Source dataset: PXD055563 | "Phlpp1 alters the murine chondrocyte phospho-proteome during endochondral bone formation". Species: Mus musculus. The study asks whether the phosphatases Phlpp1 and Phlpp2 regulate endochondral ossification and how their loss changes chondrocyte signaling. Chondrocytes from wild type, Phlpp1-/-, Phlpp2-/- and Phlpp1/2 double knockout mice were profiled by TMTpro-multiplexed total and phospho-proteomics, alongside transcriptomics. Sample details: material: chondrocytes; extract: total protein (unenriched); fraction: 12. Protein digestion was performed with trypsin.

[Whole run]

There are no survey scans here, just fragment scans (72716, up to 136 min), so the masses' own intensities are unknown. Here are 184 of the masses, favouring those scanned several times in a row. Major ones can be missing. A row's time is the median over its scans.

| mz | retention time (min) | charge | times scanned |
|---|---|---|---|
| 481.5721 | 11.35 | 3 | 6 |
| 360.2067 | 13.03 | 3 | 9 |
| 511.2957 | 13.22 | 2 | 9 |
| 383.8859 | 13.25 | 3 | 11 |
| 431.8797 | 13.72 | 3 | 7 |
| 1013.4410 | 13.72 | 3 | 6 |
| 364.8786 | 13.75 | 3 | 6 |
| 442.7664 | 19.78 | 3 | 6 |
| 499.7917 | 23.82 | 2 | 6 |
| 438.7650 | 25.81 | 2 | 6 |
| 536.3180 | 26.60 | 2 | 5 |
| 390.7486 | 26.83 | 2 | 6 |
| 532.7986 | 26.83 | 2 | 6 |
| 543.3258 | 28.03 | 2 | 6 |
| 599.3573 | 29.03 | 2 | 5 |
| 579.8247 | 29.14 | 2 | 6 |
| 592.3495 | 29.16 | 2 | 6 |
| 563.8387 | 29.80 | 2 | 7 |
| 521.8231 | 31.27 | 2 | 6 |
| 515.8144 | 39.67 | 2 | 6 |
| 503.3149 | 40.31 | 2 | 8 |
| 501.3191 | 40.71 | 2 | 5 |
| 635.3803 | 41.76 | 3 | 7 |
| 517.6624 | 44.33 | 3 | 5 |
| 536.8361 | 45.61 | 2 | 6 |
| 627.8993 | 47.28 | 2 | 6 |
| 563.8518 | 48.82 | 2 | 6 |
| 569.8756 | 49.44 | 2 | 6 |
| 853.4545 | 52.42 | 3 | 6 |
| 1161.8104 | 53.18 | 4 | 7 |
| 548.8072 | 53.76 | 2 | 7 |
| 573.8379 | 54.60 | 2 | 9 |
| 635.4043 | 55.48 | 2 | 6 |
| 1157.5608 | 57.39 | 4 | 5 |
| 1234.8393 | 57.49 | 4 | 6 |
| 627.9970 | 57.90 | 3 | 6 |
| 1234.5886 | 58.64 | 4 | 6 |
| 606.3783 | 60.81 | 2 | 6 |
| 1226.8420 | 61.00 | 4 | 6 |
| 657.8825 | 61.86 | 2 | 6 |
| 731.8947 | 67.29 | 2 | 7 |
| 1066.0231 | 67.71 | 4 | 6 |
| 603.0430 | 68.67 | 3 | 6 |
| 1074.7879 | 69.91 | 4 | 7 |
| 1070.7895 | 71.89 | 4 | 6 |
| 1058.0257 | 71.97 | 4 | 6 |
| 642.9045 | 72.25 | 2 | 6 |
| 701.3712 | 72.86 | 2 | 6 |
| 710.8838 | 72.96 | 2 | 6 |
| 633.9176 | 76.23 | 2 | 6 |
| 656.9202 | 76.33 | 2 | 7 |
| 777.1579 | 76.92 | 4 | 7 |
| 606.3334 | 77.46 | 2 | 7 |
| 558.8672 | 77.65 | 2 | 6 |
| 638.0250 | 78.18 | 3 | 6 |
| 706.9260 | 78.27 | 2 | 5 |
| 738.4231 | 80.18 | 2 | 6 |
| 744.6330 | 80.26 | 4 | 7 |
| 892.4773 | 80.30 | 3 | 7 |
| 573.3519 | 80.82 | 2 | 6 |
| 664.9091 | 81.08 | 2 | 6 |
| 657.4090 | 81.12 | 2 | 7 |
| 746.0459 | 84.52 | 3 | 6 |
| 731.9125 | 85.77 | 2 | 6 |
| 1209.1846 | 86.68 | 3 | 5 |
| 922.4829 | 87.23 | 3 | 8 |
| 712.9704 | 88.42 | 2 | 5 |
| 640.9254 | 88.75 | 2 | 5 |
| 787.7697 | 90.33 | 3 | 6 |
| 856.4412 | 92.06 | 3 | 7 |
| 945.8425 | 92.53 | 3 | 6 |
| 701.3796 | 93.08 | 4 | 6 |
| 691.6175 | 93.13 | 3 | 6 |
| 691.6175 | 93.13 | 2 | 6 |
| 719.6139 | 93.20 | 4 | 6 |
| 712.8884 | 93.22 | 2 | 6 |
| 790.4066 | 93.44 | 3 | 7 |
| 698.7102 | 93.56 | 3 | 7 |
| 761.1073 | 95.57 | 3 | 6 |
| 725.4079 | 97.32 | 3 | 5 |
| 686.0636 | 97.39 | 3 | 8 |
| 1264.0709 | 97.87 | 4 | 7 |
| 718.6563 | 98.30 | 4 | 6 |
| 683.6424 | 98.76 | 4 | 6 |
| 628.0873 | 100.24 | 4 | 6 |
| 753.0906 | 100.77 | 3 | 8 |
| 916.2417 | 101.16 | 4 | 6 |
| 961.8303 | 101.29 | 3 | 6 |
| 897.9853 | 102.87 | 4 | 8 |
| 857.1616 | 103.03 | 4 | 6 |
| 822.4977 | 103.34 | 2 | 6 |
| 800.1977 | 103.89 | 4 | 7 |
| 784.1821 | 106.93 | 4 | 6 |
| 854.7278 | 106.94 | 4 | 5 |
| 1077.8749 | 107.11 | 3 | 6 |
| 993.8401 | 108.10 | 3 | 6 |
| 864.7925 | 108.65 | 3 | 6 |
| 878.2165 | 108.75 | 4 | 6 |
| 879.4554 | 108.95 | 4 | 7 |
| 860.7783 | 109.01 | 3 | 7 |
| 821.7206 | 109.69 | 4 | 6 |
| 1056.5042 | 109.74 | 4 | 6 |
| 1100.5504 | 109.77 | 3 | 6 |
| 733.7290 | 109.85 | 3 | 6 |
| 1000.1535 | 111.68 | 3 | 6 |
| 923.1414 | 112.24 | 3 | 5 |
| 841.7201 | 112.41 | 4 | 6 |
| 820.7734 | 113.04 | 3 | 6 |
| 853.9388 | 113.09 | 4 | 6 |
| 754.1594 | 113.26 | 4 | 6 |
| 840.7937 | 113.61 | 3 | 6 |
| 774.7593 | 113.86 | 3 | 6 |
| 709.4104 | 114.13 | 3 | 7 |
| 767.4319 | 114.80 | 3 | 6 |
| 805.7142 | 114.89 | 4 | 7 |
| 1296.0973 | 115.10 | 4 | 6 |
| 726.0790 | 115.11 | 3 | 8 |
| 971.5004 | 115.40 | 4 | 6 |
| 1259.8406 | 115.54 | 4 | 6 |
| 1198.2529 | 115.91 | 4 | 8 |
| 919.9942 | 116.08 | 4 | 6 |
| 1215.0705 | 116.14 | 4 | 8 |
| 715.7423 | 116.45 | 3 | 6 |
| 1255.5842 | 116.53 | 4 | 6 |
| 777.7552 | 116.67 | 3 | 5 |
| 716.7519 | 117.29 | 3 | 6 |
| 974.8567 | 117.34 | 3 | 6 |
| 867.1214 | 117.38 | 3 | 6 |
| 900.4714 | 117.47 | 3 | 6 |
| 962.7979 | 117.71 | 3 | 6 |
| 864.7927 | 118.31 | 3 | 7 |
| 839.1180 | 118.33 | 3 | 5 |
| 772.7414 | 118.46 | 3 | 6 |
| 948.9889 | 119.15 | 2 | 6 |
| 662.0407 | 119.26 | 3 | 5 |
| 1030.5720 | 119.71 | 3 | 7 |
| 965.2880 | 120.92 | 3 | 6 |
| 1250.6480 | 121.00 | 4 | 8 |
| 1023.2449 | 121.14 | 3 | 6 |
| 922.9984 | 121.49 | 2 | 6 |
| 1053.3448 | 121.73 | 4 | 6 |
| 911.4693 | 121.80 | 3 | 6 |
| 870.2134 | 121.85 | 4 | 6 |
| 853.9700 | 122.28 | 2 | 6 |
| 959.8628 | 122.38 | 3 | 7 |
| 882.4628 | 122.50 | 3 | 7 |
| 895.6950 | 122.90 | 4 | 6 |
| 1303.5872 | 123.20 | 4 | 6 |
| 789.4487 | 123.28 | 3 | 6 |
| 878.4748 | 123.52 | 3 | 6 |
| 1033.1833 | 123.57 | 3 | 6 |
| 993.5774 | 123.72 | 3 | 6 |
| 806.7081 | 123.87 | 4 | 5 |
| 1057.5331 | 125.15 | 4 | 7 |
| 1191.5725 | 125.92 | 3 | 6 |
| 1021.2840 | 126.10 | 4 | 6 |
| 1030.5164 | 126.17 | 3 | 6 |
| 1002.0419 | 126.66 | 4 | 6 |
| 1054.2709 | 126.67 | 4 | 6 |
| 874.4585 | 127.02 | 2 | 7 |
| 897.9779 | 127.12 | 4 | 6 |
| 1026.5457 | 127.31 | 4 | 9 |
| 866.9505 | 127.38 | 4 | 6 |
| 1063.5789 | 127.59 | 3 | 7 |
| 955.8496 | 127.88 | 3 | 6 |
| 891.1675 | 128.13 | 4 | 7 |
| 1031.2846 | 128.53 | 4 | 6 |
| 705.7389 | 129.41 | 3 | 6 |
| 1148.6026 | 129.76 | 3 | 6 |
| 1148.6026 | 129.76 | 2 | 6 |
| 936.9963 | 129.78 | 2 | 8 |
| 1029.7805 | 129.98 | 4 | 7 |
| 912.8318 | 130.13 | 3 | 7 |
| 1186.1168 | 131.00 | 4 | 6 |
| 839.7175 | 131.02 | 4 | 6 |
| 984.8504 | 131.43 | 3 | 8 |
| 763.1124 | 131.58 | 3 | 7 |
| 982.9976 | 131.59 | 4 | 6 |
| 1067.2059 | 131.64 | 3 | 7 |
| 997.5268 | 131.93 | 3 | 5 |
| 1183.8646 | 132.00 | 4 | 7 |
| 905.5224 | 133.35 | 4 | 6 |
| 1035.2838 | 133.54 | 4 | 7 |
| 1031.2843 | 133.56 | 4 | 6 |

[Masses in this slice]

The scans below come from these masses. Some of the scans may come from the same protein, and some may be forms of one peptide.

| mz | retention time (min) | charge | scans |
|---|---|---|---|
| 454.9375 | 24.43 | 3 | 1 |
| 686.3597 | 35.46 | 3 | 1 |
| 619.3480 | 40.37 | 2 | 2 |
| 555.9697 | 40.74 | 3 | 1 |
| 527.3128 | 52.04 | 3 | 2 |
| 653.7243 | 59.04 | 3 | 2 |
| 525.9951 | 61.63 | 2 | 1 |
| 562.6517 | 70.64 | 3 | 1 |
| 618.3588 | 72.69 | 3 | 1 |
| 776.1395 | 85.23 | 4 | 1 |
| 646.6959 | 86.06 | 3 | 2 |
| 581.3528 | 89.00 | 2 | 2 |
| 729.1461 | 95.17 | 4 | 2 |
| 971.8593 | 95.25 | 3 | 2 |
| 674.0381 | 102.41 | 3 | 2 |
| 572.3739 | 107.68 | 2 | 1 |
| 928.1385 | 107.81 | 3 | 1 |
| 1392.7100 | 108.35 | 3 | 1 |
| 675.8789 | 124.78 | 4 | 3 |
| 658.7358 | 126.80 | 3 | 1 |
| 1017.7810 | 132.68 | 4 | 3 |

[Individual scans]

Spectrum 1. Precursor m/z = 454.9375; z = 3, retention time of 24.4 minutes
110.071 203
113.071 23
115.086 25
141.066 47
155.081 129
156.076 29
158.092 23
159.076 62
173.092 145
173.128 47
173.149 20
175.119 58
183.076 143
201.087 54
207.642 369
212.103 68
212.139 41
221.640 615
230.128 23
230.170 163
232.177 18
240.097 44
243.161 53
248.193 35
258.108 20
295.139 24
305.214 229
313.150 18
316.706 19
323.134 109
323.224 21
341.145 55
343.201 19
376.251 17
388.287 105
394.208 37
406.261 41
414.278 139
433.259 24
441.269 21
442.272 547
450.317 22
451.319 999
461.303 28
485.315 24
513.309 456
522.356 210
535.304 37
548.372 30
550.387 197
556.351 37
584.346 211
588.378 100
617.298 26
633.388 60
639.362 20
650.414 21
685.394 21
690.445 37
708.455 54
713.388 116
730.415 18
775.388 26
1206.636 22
Peptide: (tmtpro)-HAAEQAK(tmtpro)
Estimated probability: 99%
Other contenders: nothing close
Protein: Sodium/calcium exchanger 3 (Slc8a3, S4R2P9)
Peaks accounted for:
y1 451.319
b1^2 221.640
b1 442.272
b2 513.309
cleaved tag 305.214
b3 584.346
y2 522.356
Imm-H 110.071
int(AE-CO) 173.092
int(AE-H2O) 183.076
a1 414.278
b4 713.388
y3-NH3 633.388
int(AE) 201.087
int(EQ-H2O) 240.097
a3 556.351
a2 485.315
y3 650.414
a4 685.394
int(EQ) 258.108

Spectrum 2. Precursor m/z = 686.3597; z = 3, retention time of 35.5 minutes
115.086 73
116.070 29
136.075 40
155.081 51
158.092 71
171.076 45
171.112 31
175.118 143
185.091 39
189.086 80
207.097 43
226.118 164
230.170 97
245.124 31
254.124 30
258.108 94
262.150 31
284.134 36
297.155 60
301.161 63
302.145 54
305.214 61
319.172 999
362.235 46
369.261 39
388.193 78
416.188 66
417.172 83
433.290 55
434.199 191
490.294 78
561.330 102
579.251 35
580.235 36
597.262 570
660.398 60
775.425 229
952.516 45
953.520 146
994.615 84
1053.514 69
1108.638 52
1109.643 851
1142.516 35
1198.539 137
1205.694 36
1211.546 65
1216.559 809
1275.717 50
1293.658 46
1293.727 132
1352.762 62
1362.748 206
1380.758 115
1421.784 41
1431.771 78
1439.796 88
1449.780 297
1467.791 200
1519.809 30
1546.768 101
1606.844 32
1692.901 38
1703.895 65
Peptide: (tmtpro)-K(tmtpro)QEDPSSSPQASTS
Estimated probability: 99%
Other contenders: nothing close
Protein: Thiamine transporter 1 (Slc19a2, Q9EQN9)
Peaks accounted for:
b4 1109.643
b8-H2O 1449.780
b7-H2O 1362.748
b8 1467.791
b6 1293.727
b7 1380.758
a8 1439.796
b3 994.615
y2-H2O 189.086
a7 1352.762
cleaved tag 305.214
int(PQA) 297.155
b2^2 433.290
b6-H2O 1275.717
y2 207.097
b1^2 369.261
b10 1692.901
Probable second peptide in the scan: (tmtpro)-GQAVDYDGSR (2+), giving y1 175.118, y2 262.150, y3 319.172, y4 434.199, b2 490.294, b3 561.330, y5 597.262, b4 660.398, b5 775.425, b7 1053.514

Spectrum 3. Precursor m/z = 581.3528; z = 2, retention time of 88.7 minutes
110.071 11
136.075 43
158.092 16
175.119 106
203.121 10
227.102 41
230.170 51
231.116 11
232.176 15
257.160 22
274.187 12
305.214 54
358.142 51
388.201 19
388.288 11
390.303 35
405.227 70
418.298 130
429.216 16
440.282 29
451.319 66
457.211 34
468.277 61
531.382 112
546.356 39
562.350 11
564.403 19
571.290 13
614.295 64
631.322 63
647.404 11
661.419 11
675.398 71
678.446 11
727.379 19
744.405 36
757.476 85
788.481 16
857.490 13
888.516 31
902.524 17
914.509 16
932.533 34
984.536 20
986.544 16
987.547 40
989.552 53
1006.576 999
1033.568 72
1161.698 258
Peptide: (tmtpro)-LLPEMVR
Estimated probability: 99%
Other contenders: nothing close
Protein: GDP-fucose protein O-fucosyltransferase 2 (Pofut2, Q8VHI3)
Peaks accounted for:
precursor 1161.698
b1 418.298
b2 531.382
y1 175.119
b4 757.476
y3 405.227
y5-NH3 614.295
y5 631.322
cleaved tag 305.214
int(PEM) 358.142
y6 744.405
a1 390.303
int(PEMV) 457.211
b5 888.516
y2-NH3 257.160
y6-NH3 727.379
y3-NH3 388.201
y1-NH3 158.092
y2 274.187
Probable second peptide in the scan: (tmtpro)-LQELNYNLK(tmtpro) (3+), giving y1 451.319, b2 546.356, y2 564.403, b3 675.398, y3 678.446, b4 788.481, b5 902.524

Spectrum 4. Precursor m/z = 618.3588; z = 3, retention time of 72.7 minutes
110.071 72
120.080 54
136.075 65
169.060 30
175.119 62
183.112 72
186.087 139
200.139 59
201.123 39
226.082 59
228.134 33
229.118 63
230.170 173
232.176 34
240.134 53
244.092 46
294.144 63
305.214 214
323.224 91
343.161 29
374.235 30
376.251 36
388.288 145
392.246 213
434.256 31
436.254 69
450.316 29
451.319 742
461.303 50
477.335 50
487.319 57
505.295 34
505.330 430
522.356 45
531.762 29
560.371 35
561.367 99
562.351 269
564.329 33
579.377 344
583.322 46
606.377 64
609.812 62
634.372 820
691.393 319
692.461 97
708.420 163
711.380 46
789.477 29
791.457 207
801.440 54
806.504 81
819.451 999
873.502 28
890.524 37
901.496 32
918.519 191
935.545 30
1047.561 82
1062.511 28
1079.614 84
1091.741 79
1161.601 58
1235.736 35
Peptide: (tmtpro)-SLEGQVENLQK(tmtpro)
Estimated probability: 99%
Other contenders: nothing close
Protein: Nucleoprotein TPR (Tpr, F6ZDS4)
Peaks accounted for:
b5 819.451
b3 634.372
y1 451.319
b2 505.330
y2 579.377
b4 691.393
y2-NH3 562.351
cleaved tag 305.214
b1 392.246
a5 791.457
b6 918.519
int(GQ) 186.087
y2-H2O 561.367
y3 692.461
b7 1047.561
y4 806.504
a3 606.377
int(VE) 229.118
int(QV-CO) 200.139
int(EN-H2O) 226.082
b8 1161.601
b2-H2O 487.319
b5-H2O 801.440
a2 477.335
int(EN) 244.092
int(VE-CO) 201.123
a6 890.524
int(QV) 228.134
b6-NH3 901.496
y5 935.545
int(VEN) 343.161
y4-NH3 789.477

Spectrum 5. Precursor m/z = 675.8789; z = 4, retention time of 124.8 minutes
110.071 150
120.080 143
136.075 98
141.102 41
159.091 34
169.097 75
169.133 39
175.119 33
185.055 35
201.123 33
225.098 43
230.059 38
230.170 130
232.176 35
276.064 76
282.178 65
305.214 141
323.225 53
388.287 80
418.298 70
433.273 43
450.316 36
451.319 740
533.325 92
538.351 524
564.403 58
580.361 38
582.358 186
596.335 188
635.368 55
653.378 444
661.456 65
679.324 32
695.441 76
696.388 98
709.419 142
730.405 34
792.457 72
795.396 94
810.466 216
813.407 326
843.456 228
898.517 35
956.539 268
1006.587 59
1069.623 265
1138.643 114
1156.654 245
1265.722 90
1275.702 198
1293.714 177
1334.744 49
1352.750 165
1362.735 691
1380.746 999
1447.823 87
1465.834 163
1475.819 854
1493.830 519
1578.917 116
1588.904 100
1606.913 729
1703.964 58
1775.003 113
Peptide: (tmtpro)-LDYFLLSHSLLPALC(cam)DSK(tmtpro)
Estimated probability: 99%
Other contenders: nothing close
Protein: DNA repair nuclease/redox regulator APEX1 (Apex1, P28352)
Peaks accounted for:
b9 1380.746
b10-H2O 1475.819
y1 451.319
b11 1606.913
b9-H2O 1362.735
y2 538.351
b10 1493.830
y3 653.378
y4 813.407
b5 956.539
b6 1069.623
b7 1156.654
b4 843.456
b8-H2O 1275.702
b8 1293.714
a9 1352.750
a10 1465.834
Imm-H 110.071
Imm-F 120.080
cleaved tag 305.214
a11 1578.917
b7-H2O 1138.643
b13 1775.003
b11-H2O 1588.904
b3 696.388
Imm-Y 136.075
y4-H2O 795.396
b2 533.325
a8 1265.722
int(C(cam)D) 276.064
int(PA) 169.097
b1 418.298
b12 1703.964
y3-H2O 635.368
int(SH) 225.098
int(PA-CO) 141.102
int(LS) 201.123

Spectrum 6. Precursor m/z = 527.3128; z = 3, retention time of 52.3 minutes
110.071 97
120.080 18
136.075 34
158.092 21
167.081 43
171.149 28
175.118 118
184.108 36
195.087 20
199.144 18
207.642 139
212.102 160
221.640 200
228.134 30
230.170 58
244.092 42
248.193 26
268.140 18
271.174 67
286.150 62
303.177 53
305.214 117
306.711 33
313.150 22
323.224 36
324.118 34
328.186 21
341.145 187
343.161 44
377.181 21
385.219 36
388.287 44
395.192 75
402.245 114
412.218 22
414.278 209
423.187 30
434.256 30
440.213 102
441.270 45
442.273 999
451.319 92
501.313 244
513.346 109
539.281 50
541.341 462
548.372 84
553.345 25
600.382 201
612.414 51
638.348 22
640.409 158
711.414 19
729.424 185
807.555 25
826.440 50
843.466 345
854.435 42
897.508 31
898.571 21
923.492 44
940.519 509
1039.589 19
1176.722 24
Peptide: (tmtpro)-HVVPNEVVVQR
Estimated probability: 99%
Other contenders: nothing close
Protein: Gelsolin (Gsn, P13020)
Peaks accounted for:
b1 442.273
y8 940.519
b2 541.341
y7 843.466
y4 501.313
a1 414.278
y5 600.382
b1^2 221.640
int(PNE) 341.145
y6 729.424
int(PN) 212.102
b3 640.409
y1 175.118
cleaved tag 305.214
y3 402.245
a2 513.346
int(VPNE) 440.213
Imm-H 110.071
b2^2 271.174
y2-NH3 286.150
y2 303.177
a3 612.414
y7-NH3 826.440
int(PNEVV) 539.281
int(NEV) 343.161
y8-NH3 923.492
int(NE) 244.092
int(PN-CO) 184.108
y3-NH3 385.219
int(VQ) 228.134
int(VV-CO) 171.149
int(PNEVVV) 638.348
int(EVV) 328.186
y1-NH3 158.092
y6-H2O 711.414
y9 1039.589
int(VV) 199.144

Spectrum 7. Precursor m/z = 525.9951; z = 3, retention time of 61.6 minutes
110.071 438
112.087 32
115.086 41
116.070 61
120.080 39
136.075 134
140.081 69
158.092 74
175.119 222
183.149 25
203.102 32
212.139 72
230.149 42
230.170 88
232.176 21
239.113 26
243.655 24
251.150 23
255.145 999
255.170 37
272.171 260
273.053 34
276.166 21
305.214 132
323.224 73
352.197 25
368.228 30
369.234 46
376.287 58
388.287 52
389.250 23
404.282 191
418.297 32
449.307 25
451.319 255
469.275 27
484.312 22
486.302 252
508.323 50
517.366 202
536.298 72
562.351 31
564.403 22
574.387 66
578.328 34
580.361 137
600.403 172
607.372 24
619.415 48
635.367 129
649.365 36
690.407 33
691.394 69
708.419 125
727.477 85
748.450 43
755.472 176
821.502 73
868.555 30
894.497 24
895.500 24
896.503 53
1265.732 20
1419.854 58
Peptide: (tmtpro)-VITHLQEK(tmtpro)
Estimated probability: 99%
Other contenders: nothing close
Protein: Golgin subfamily A member 1 (Golga1, Q9CW79)
Peaks accounted for:
Imm-H 110.071
y1 451.319
b2 517.366
b1 404.282
b4 755.472
b3-H2O 600.403
y2 580.361
cleaved tag 305.214
y3 708.419
a4 727.477
y4 821.502
y3-NH3 691.394
a1 376.287
b4-H2O^2 369.234
y3-H2O 690.407
y2-H2O 562.351
b5 868.555
int(ITH) 352.197

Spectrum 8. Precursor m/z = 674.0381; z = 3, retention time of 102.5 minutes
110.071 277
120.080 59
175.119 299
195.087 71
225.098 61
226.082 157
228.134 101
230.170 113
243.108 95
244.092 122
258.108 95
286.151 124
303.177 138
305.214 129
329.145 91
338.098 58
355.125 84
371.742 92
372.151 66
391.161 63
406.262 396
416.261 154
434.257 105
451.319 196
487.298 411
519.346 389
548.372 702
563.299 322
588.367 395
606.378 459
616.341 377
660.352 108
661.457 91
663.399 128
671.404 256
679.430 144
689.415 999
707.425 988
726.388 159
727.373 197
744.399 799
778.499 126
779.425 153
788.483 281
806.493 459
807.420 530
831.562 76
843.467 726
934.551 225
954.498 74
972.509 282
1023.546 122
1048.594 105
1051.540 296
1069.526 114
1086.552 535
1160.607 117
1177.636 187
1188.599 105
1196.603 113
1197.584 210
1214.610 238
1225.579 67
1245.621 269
Peptide: (tmtpro)-TLSTVQNEVQEALQR
Estimated probability: 99%
Other contenders: nothing close
Protein: Nucleoprotein TPR (Tpr, F6ZDS4)
Peaks accounted for:
b4-H2O 689.415
b4 707.425
y6 744.399
y7 843.467
y9 1086.552
b3 606.378
b5 806.493
y4 487.298
b1 406.262
b3-H2O 588.367
b2 519.346
y5 616.341
y1 175.119
y8 972.509
b5-H2O 788.483
y10 1214.610
b6 934.551
y10-NH3 1197.584
y6-NH3 727.373
b8 1177.636
y6-H2O 726.388
int(NE-H2O) 226.082
y3 416.261
a4 679.430
y2 303.177
cleaved tag 305.214
a5 778.499
y2-NH3 286.151
int(NE) 244.092
b8-NH3 1160.607
y9-NH3 1069.526
y10-H2O 1196.603
b7 1048.594
int(VQ) 228.134
int(QN) 243.108
int(QE) 258.108
int(QEA) 329.145
y8-H2O 954.498
int(QNE) 372.151

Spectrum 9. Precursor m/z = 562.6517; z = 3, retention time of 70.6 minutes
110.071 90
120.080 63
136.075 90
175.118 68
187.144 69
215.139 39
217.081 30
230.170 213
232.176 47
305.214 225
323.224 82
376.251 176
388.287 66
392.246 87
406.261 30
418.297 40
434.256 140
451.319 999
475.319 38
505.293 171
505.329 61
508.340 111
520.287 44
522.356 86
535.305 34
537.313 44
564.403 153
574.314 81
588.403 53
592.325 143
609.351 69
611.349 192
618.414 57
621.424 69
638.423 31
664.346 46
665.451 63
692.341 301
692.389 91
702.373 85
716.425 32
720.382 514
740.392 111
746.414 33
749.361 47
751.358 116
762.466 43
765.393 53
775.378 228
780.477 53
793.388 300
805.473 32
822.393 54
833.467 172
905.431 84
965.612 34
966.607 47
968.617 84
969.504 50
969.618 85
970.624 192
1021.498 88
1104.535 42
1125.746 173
Peptide: (tmtpro)-AESQLLEC(cam)K(tmtpro)
Estimated probability: 99%
Other contenders: nothing close
Protein: Nucleoprotein TPR (Tpr, F6ZDS4)
Peaks accounted for:
y1 451.319
b4 720.382
cleaved tag 305.214
y2 611.349
b1 376.251
b5 833.467
b2 505.293
b3 592.325
y3 740.392
a4 692.389
b4-H2O 702.373
b3-H2O 574.314
a5 805.473

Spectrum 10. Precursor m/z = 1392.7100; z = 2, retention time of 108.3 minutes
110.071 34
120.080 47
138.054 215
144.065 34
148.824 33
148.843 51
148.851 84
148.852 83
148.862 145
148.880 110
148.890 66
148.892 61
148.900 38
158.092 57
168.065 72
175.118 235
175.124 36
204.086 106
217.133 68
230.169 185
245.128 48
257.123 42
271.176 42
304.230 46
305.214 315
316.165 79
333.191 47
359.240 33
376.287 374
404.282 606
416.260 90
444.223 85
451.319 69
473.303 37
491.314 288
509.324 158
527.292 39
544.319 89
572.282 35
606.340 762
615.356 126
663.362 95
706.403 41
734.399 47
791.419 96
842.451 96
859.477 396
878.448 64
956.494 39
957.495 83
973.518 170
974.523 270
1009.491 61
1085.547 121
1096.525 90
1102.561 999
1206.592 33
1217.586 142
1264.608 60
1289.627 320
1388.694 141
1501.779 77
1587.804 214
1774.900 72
Peptide: (tmtpro)-VSN(deam)GAGSMSVSLVADENPFAQGALR selected as M+2
Estimated probability: 90%
Other contenders: nothing close
Protein: Gelsolin (Gsn, P13020)
Peaks accounted for:
y10 1102.561
b3 606.340
b1 404.282
y8 859.477
a1 376.287
cleaved tag 305.214
b2 491.314
y9 iso1 974.523
y1 175.118
y15 1587.804
y9 973.518
y11 1217.586
y6 615.356
b6 791.419
y8-NH3 842.451
b4 663.362
b9 1096.525
y4 416.260
y5 544.319
int(PFAQ) 444.223
y9-NH3 iso1 957.495
int(PFA) 316.165
int(PF-CO) 217.133
b7 878.448
b8 1009.491
b11-H2O 1264.608
y1-NH3 158.092
int(PF) 245.128
Imm-F 120.080
b5 734.399
int(AQG) 257.123
y2-NH3 271.176
a5 706.403
y5-NH3 527.292
y9-NH3 956.494
b2-H2O 473.303
int(PFAQGA) 572.282
y3 359.240

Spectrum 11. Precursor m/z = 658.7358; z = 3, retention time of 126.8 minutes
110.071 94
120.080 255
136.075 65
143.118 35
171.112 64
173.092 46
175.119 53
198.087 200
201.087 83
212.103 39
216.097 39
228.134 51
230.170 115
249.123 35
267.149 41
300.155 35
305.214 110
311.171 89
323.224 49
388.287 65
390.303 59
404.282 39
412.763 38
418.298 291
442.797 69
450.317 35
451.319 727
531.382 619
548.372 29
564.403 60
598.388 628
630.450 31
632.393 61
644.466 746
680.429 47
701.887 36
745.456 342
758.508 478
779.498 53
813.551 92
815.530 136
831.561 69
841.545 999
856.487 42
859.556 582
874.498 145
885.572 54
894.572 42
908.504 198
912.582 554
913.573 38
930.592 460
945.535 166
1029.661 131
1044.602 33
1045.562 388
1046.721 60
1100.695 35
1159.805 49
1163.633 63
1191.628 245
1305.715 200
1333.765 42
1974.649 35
Peptide: (tmtpro)-IILNTAVAEFFK(tmtpro)
Estimated probability: 99%
Other contenders: nothing close
Protein: CCR4-NOT transcription complex subunit 10 (Cnot10, Q8BH15)
Peaks accounted for:
b5-H2O 841.545
b3 644.466
y1 451.319
y2 598.388
b2 531.382
b5 859.556
b6-H2O 912.582
b4 758.508
b6 930.592
y3 745.456
b1 418.298
Imm-F 120.080
int(NT-H2O) 198.087
y5 945.535
y4 874.498
b7 1029.661
cleaved tag 305.214
int(AE) 201.087
a5 831.561
int(AV) 171.112
a1 390.303
int(LN) 228.134
int(TA) 173.092
y4-H2O 856.487
int(NT) 216.097
b6-NH3 913.573
b8 1100.695
int(VAE) 300.155
int(AV-CO) 143.118
y6 1044.602

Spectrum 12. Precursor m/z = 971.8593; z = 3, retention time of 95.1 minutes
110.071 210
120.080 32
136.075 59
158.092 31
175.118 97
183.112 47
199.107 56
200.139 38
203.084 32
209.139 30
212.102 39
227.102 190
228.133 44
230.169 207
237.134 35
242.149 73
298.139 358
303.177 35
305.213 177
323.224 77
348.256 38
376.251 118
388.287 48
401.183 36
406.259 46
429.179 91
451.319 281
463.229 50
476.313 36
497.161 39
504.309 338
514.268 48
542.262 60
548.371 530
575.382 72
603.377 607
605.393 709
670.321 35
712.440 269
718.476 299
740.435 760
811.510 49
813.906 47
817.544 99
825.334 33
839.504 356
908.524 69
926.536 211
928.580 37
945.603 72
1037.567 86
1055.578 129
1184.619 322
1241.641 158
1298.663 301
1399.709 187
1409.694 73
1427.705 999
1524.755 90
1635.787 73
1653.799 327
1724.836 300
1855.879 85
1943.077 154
Peptide: (tmtpro)-AQVHVSEEGGEPEAMLQVLGPK(tmtpro)
Estimated probability: 99%
Other contenders: nothing close
Protein: Gelsolin (Gsn, P13020)
Peaks accounted for:
b11 1427.705
b4 740.435
y3 605.393
b3 603.377
y2 548.371
int(PEA) 298.139
b5 839.504
b2 504.309
b13 1653.799
b8 1184.619
b10 1298.663
b14 1724.836
y4 718.476
y1 451.319
a4 712.440
b6 926.536
Imm-H 110.071
int(EP) 227.102
a11 1399.709
cleaved tag 305.213
b9 1241.641
b7 1055.578
b1 376.251
y5 817.544
int(PEAM) 429.179
b12 1524.755
b7-H2O 1037.567
b15 1855.879
b11-H2O 1409.694
int(LQ) 242.149
b13-H2O 1635.787
y6 945.603
a3 575.382
b6-H2O 908.524
int(PEAML) 542.262
int(EP-CO) 199.107
a5 811.510
int(QV) 228.133
int(QV-CO) 200.139
a1 348.256
y6-NH3 928.580
a2 476.313
int(VH) 237.134
int(PEAMLQ) 670.321
int(AM) 203.084
int(VH-CO) 209.139

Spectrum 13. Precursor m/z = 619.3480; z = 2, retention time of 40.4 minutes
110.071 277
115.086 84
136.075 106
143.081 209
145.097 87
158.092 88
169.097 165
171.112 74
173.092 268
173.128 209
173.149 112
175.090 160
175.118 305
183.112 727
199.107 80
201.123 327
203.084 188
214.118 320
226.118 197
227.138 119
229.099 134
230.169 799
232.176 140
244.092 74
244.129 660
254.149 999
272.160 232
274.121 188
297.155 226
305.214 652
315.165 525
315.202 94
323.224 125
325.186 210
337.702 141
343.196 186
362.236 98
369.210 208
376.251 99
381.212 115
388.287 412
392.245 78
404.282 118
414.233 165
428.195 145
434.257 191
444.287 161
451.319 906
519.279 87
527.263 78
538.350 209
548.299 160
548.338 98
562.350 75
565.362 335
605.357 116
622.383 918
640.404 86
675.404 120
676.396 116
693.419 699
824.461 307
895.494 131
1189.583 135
Peptide: VTAAAMAGNK(tmtpro)
Estimated probability: 99%
Other contenders: nothing close
Protein: Nucleoprotein TPR (Tpr, F6ZDS4)
Peaks accounted for:
b3-H2O 254.149
y3 622.383
y1 451.319
b2-H2O 183.112
y4 693.419
int(TAA) 244.129
cleaved tag 305.214
int(TAAA) 315.165
y2 565.362
b2 201.123
int(AAA) 214.118
y5 824.461
int(TA) 173.092
b3 272.160
b4-H2O 325.186
int(AA) 143.081
a2 173.128
int(TAA-H2O) 226.118
int(AAM) 274.121
int(AM) 203.084
b4 343.196
b5 414.233
int(AM-CO) 175.090
y6 895.494
y4-NH3 676.396
y3-NH3 605.357
y2-NH3 548.338
a4 315.202
int(TA-CO) 145.097
int(AA-CO) 115.086
b6-H2O 527.263

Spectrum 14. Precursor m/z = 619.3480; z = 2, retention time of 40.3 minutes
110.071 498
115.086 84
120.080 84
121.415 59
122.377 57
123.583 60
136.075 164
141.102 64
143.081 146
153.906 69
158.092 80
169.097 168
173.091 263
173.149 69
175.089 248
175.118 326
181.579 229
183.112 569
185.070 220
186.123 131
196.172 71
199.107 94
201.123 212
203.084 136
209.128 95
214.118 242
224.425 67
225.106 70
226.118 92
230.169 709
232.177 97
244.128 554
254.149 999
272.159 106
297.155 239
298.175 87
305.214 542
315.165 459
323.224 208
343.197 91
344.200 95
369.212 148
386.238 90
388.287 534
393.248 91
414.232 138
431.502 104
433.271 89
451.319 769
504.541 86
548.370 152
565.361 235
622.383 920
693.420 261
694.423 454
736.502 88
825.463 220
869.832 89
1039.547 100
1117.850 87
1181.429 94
Same precursor as scan 13 and at about the same time. Recurring here: scan 13's b2, b3, b4, b5, y1, y2, y3 and y4.
Peptide: VTAAAMAGNK(tmtpro)
Estimated probability: 99%
Other contenders: nothing close
Protein: Nucleoprotein TPR (Tpr, F6ZDS4)
Peaks accounted for:
b3-H2O 254.149
y3 622.383
y1 451.319
b2-H2O 183.112
int(TAA) 244.128
cleaved tag 305.214
int(TAAA) 315.165
y4 693.420
int(AAA) 214.118
y2 565.361
b2 201.123
b5 414.232
b3 272.159
int(TAA-H2O) 226.118
b4 343.197
a5 386.238

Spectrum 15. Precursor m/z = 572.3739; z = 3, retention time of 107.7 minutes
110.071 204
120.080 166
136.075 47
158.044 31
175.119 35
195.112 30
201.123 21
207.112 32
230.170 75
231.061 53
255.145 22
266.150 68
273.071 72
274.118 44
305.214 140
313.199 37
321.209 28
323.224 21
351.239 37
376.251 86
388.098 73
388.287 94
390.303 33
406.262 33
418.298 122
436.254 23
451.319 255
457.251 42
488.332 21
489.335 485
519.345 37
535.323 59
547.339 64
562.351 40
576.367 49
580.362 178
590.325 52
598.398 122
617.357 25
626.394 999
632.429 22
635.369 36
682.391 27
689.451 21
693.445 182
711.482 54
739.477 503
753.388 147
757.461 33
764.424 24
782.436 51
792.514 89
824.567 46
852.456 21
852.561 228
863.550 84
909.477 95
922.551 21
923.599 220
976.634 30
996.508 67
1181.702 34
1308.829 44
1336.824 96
Peptide: (tmtpro)-ALHLLAVLEK(tmtpro)
Estimated probability: 99%
Other contenders: nothing close
Protein: CCR4-NOT transcription complex subunit 10 (Cnot10, Q8BH15)
Peaks accounted for:
b3 626.394
b4 739.477
b2 489.335
y1 451.319
b5 852.561
b6 923.599
Imm-H 110.071
y3 693.445
y2 580.362
cleaved tag 305.214
a3 598.398
y4 792.514
b1 376.251
y5 863.550
a4 711.482
a5 824.567
y2-H2O 562.351
y6 976.634

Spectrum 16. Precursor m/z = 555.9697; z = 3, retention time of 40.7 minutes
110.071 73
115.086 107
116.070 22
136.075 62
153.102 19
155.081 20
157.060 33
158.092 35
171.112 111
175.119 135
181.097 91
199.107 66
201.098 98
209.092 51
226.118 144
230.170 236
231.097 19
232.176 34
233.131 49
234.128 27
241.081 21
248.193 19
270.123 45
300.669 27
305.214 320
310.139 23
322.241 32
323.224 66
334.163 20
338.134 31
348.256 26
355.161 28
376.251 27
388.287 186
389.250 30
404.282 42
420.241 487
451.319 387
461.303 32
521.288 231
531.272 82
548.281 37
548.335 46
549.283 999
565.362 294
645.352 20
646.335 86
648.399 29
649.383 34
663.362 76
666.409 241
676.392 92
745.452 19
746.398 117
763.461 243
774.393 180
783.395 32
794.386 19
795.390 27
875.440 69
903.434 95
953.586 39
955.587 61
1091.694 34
Peptide: (tmtpro)-DEPQEPTNK(tmtpro)
Estimated probability: 99%
Other contenders: nothing close
Protein: Nucleoprotein TPR (Tpr, F6ZDS4)
Peaks accounted for:
b2 549.283
b1 420.241
y1 451.319
cleaved tag 305.214
y2 565.362
y4 763.461
y3 666.409
a2 521.288
b4 774.393
int(PQ) 226.118
a4 746.398
int(PT-CO) 171.112
b5 903.434
int(PT-H2O) 181.097
b3 646.335
b2-H2O 531.272
a5 875.440
int(PT) 199.107
y2-NH3 548.335
y3-NH3 649.383
y3-H2O 648.399
int(EPQ) 355.161
y4-H2O 745.452

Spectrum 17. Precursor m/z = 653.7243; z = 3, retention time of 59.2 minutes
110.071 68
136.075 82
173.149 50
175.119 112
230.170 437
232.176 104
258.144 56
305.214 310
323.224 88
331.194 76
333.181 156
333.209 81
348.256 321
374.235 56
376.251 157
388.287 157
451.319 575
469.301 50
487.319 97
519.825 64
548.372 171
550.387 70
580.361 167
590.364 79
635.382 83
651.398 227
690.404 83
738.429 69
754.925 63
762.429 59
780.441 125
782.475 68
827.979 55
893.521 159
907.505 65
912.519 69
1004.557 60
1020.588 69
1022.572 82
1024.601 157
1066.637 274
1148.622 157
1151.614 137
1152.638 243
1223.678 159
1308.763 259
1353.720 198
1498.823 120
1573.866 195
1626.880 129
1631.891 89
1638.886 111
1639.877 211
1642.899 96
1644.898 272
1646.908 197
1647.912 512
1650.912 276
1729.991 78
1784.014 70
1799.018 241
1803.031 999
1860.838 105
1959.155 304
Peptide: (tmtpro)-AK(tmtpro)EELEAEK(tmtpro)
Estimated probability: 99%
Other contenders: nothing close
Protein: Nucleoprotein TPR (Tpr, F6ZDS4)
Peaks accounted for:
y1 451.319
a1 348.256
cleaved tag 305.214
precursor 1959.155
b4 1066.637
b6 1308.763
y3 651.398
y2 580.361
y5 893.521
b1 376.251
y7 1151.614
y4 780.441
b7^2 690.404
y6 1022.572
b5^2 590.364
b8^2 754.925
y6-H2O 1004.557
y4-H2O 762.429
b3^2 469.301

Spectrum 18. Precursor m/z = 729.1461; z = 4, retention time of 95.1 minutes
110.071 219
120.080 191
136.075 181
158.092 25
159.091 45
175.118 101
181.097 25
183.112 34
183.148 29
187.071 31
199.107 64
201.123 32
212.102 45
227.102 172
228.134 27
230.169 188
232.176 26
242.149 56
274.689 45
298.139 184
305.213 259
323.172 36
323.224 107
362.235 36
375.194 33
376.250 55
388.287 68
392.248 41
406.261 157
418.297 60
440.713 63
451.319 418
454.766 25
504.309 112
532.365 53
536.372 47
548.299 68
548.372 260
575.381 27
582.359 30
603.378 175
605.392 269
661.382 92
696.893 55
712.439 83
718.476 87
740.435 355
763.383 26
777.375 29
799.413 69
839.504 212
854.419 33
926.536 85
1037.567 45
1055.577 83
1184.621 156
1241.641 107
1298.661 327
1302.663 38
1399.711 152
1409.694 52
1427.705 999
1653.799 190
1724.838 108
The same neutral mass as scan 12, in a different charge state and at about the same time. Recurring here: scan 12's b10, b11, b13, b14, y1, y2, y3 and y4.
Peptide: (tmtpro)-AQVHVSEEGGEPEAMLQVLGPK(tmtpro)
Estimated probability: 99%
Other contenders: nothing close
Protein: Gelsolin (Gsn, P13020)
Peaks accounted for:
b11 1427.705
y1 451.319
b4 740.435
b10 1298.661
y3 605.392
y2 548.372
cleaved tag 305.213
Imm-H 110.071
b5 839.504
b13 1653.799
int(PEA) 298.139
b3 603.378
int(EP) 227.102
b8 1184.621
a11 1399.711
b2 504.309
b14 1724.838
b9 1241.641
y4 718.476
b6 926.536
a4 712.439
b7 1055.577
int(EP-CO) 199.107
int(LQ) 242.149
b1 376.250
b11-H2O 1409.694
y2^2 274.689
b7-H2O 1037.567
int(EG) 187.071
a3 575.381
int(QV) 228.134
b6-H2O^2 454.766

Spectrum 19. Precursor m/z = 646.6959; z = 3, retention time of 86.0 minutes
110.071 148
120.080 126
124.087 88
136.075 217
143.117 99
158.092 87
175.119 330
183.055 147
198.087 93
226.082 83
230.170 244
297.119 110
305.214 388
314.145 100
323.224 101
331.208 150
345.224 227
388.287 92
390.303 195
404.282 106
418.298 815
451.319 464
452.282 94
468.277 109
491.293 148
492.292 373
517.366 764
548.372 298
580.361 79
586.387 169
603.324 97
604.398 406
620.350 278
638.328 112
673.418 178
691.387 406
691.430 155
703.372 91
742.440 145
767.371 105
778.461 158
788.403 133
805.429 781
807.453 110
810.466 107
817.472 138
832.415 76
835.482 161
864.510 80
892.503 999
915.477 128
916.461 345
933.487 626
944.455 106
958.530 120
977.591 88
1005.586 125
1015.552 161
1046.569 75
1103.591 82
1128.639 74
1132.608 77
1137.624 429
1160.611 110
Peptide: (tmtpro)-LVSSSGGLQNAQFGIR
Estimated probability: 99%
Other contenders: nothing close
Protein: N-acetylglucosamine-1-phosphodiester alpha-N-acetylglucosaminidase (Nagpa, Q8BJ48)
Peaks accounted for:
b7 892.503
b1 418.298
y7 805.429
b2 517.366
y8 933.487
b3 604.398
y6 691.387
cleaved tag 305.214
y4 492.292
y8-NH3 916.461
y1 175.119
y5 620.350
y3 345.224
a1 390.303
b4-H2O 673.418
b3-H2O 586.387
b6 835.482
b5 778.461
b4 691.430
b6-H2O 817.472
y7-NH3 788.403
Imm-F 120.080
b8 1005.586
y11 1160.611
int(QNA) 314.145
y5-NH3 603.324
a8 977.591
y1-NH3 158.092
y10 1103.591
a7 864.510
y9 1046.569

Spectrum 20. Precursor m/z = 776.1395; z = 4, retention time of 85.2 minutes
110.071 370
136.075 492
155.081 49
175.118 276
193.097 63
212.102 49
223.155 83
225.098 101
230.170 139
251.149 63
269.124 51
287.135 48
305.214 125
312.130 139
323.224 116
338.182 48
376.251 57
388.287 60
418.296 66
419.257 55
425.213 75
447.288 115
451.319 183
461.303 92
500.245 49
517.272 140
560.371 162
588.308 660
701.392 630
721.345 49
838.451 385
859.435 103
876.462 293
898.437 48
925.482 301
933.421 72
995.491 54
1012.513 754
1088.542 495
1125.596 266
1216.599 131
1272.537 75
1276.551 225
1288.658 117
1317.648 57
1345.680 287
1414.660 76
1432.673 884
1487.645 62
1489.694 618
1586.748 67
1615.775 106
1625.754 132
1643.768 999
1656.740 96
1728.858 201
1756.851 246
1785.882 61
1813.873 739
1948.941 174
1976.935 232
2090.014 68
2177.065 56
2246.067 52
Peptide: (tmtpro)-NWRDPDQTDGPGLGYLSSHIANVER
Estimated probability: 99%
Other contenders: nothing close
Protein: Gelsolin (Gsn, P13020)
Peaks accounted for:
b12 1643.768
b9 1432.673
y9 1012.513
b14 1813.873
y5 588.308
y6 701.392
b10 1489.694
b6 1088.542
Imm-Y 136.075
y7 838.451
Imm-H 110.071
y8 925.482
b4 876.462
y12 1345.680
y1 175.118
y10 1125.596
b13 1756.851
b15 1976.935
a13 1728.858
a15 1948.941
y4 517.272
int(SSH) 312.130
b12-H2O 1625.754
b7 1216.599
cleaved tag 305.214
y11 1288.658
a12 1615.775
b4-NH3 859.435
int(SH) 225.098
int(HI-CO) 223.155
b9-H2O 1414.660
int(LSSH) 425.213
b16 2090.014
b11 1586.748
int(HI) 251.149
a14 1785.882
b8 1317.648
b17 2177.065
b1 419.257
y9-NH3 995.491
b18-H2O 2246.067
int(GP) 155.081
int(GPG) 212.102
y4-NH3 500.245
b14-H2O^2 898.437
y2-NH3 287.135
int(SHI) 338.182

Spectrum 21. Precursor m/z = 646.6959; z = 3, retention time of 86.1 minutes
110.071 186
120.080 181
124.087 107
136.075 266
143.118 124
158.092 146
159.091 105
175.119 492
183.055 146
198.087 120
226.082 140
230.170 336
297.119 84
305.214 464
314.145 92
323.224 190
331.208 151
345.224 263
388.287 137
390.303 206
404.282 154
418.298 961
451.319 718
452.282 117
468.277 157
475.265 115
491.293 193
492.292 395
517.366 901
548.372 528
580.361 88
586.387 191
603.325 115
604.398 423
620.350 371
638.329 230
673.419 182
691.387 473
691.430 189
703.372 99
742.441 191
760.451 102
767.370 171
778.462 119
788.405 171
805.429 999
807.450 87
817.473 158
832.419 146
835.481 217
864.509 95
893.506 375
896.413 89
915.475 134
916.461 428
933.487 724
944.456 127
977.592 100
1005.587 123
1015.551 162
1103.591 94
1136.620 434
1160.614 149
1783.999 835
Same precursor as scan 19 and at about the same time. Shared peaks include that scan's y3, y4, y5, y6, y7, y8, y10 and y11.
Peptide: (tmtpro)-LVSSSGGLQNAQFGIR
Estimated probability: 99%
Other contenders: nothing close
Protein: N-acetylglucosamine-1-phosphodiester alpha-N-acetylglucosaminidase (Nagpa, Q8BJ48)
Peaks accounted for:
y7 805.429
b1 418.298
b2 517.366
y8 933.487
y1 175.119
y6 691.387
cleaved tag 305.214
y8-NH3 916.461
b3 604.398
y4 492.292
y5 620.350
y3 345.224
b6 835.481
a1 390.303
b3-H2O 586.387
b4 691.430
b4-H2O 673.419
Imm-F 120.080
y7-NH3 788.405
b6-H2O 817.473
y11 1160.614
y1-NH3 158.092
b8 1005.587
b5 778.462
y5-NH3 603.325
y4-NH3 475.265
b5-H2O 760.451
a8 977.592
y10 1103.591
int(QNA) 314.145

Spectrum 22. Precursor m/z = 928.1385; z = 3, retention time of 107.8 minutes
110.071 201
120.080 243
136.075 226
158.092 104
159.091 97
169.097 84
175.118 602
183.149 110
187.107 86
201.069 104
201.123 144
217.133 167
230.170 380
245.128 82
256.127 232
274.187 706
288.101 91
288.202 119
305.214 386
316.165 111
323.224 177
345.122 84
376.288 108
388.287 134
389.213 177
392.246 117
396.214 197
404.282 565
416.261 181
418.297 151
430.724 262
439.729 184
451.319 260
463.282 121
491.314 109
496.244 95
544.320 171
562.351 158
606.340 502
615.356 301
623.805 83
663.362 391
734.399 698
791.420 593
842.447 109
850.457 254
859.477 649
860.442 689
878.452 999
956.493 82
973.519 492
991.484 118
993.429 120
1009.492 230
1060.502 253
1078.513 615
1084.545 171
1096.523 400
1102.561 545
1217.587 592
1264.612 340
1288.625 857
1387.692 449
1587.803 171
Peptide: (tmtpro)-VSN(deam)GAGSMSVSLVADENPFAQGALR
Estimated probability: 99%
Other contenders: nothing close
Protein: Gelsolin (Gsn, P13020)
Peaks accounted for:
b7 878.452
y12 1288.625
b5 734.399
b7-H2O 860.442
y8 859.477
b9-H2O 1078.513
y1 175.118
b6 791.420
y11 1217.587
b1 404.282
y10 1102.561
b3 606.340
y9 973.519
y13 1387.692
b9 1096.523
b4 663.362
cleaved tag 305.214
b11-H2O 1264.612
y6 615.356
a7 850.457
Imm-F 120.080
b8 1009.492
y4 416.261
y5 544.320
y10-H2O 1084.545
y15 1587.803
int(PF-CO) 217.133
int(SL) 201.123
y2 288.202
b8-H2O 991.484
int(PFA) 316.165
b2 491.314
y8-NH3 842.447
a1 376.288
y1-NH3 158.092
int(SV) 187.107
int(SV-H2O) 169.097
int(PF) 245.128
y9-NH3 956.493

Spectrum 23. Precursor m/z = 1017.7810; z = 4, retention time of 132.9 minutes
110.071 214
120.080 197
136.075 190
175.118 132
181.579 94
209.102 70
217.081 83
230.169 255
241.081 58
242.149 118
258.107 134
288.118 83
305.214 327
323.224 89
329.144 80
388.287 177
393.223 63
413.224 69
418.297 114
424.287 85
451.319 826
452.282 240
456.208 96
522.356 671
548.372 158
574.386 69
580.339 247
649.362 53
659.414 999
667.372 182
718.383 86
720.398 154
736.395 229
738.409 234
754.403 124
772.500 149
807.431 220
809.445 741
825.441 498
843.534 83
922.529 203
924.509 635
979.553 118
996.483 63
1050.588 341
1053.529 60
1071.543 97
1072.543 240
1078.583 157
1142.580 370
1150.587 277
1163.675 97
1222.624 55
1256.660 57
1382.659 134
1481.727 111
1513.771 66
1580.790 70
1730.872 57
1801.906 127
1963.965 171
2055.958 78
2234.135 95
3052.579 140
Peptide: no peptide assigned

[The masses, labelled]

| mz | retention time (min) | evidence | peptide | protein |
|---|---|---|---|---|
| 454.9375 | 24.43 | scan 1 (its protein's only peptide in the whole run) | (tmtpro)-HAAEQAK(tmtpro) | Slc8a3 (rests on one peptide) |
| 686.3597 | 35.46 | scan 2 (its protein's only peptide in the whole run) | (tmtpro)-K(tmtpro)QEDPSSSPQASTS | Slc19a2 (rests on one peptide) |
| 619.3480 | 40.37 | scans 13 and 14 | VTAAAMAGNK(tmtpro) | Tpr |
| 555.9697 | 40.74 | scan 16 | (tmtpro)-DEPQEPTNK(tmtpro) | Tpr |
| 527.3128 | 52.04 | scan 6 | (tmtpro)-HVVPNEVVVQR | Gsn |
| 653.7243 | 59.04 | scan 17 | (tmtpro)-AK(tmtpro)EELEAEK(tmtpro) | Tpr |
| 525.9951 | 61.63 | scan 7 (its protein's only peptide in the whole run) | (tmtpro)-VITHLQEK(tmtpro) | Golga1 (rests on one peptide) |
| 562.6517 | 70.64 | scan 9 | (tmtpro)-AESQLLEC(cam)K(tmtpro) | Tpr |
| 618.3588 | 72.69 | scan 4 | (tmtpro)-SLEGQVENLQK(tmtpro) | Tpr |
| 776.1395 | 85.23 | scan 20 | (tmtpro)-NWRDPDQTDGPGLGYLSSHIANVER | Gsn |
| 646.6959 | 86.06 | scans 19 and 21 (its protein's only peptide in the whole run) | (tmtpro)-LVSSSGGLQNAQFGIR | Nagpa (rests on one peptide) |
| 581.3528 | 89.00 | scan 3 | (tmtpro)-LLPEMVR | Pofut2 |
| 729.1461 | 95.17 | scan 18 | (tmtpro)-AQVHVSEEGGEPEAMLQVLGPK(tmtpro) | Gsn |
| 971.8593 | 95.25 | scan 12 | (tmtpro)-AQVHVSEEGGEPEAMLQVLGPK(tmtpro) | Gsn |
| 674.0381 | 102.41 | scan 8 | (tmtpro)-TLSTVQNEVQEALQR | Tpr |
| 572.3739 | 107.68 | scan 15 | (tmtpro)-ALHLLAVLEK(tmtpro) | Cnot10 |
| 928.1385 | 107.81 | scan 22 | (tmtpro)-VSN(deam)GAGSMSVSLVADENPFAQGALR | Gsn |
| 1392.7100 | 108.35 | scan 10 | (tmtpro)-VSN(deam)GAGSMSVSLVADENPFAQGALR selected as M+2 | Gsn |
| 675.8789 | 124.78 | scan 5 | (tmtpro)-LDYFLLSHSLLPALC(cam)DSK(tmtpro) | Apex1 |
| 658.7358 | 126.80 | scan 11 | (tmtpro)-IILNTAVAEFFK(tmtpro) | Cnot10 |
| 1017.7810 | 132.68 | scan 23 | not assigned | - |

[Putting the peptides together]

- Scans 4, 8, 9, 13, 14, 16 and 17: 6 peptides of Nucleoprotein TPR (Tpr, F6ZDS4). These scans cover residues 190-198, 1113-1127, 1194-1202, 1566-1576, 1699-1707 and 1751-1760 of its 2431 residues.
- Scans 6, 10, 12, 18, 20 and 22: 4 peptides of Gelsolin (Gsn, P13020). These scans cover residues 176-186, 254-275, 301-325 and 393-417 of its 780 residues.
- Scans 11 and 15: 2 peptides of CCR4-NOT transcription complex subunit 10 (Cnot10, Q8BH15). These scans cover residues 63-74 and 168-177 of its 744 residues.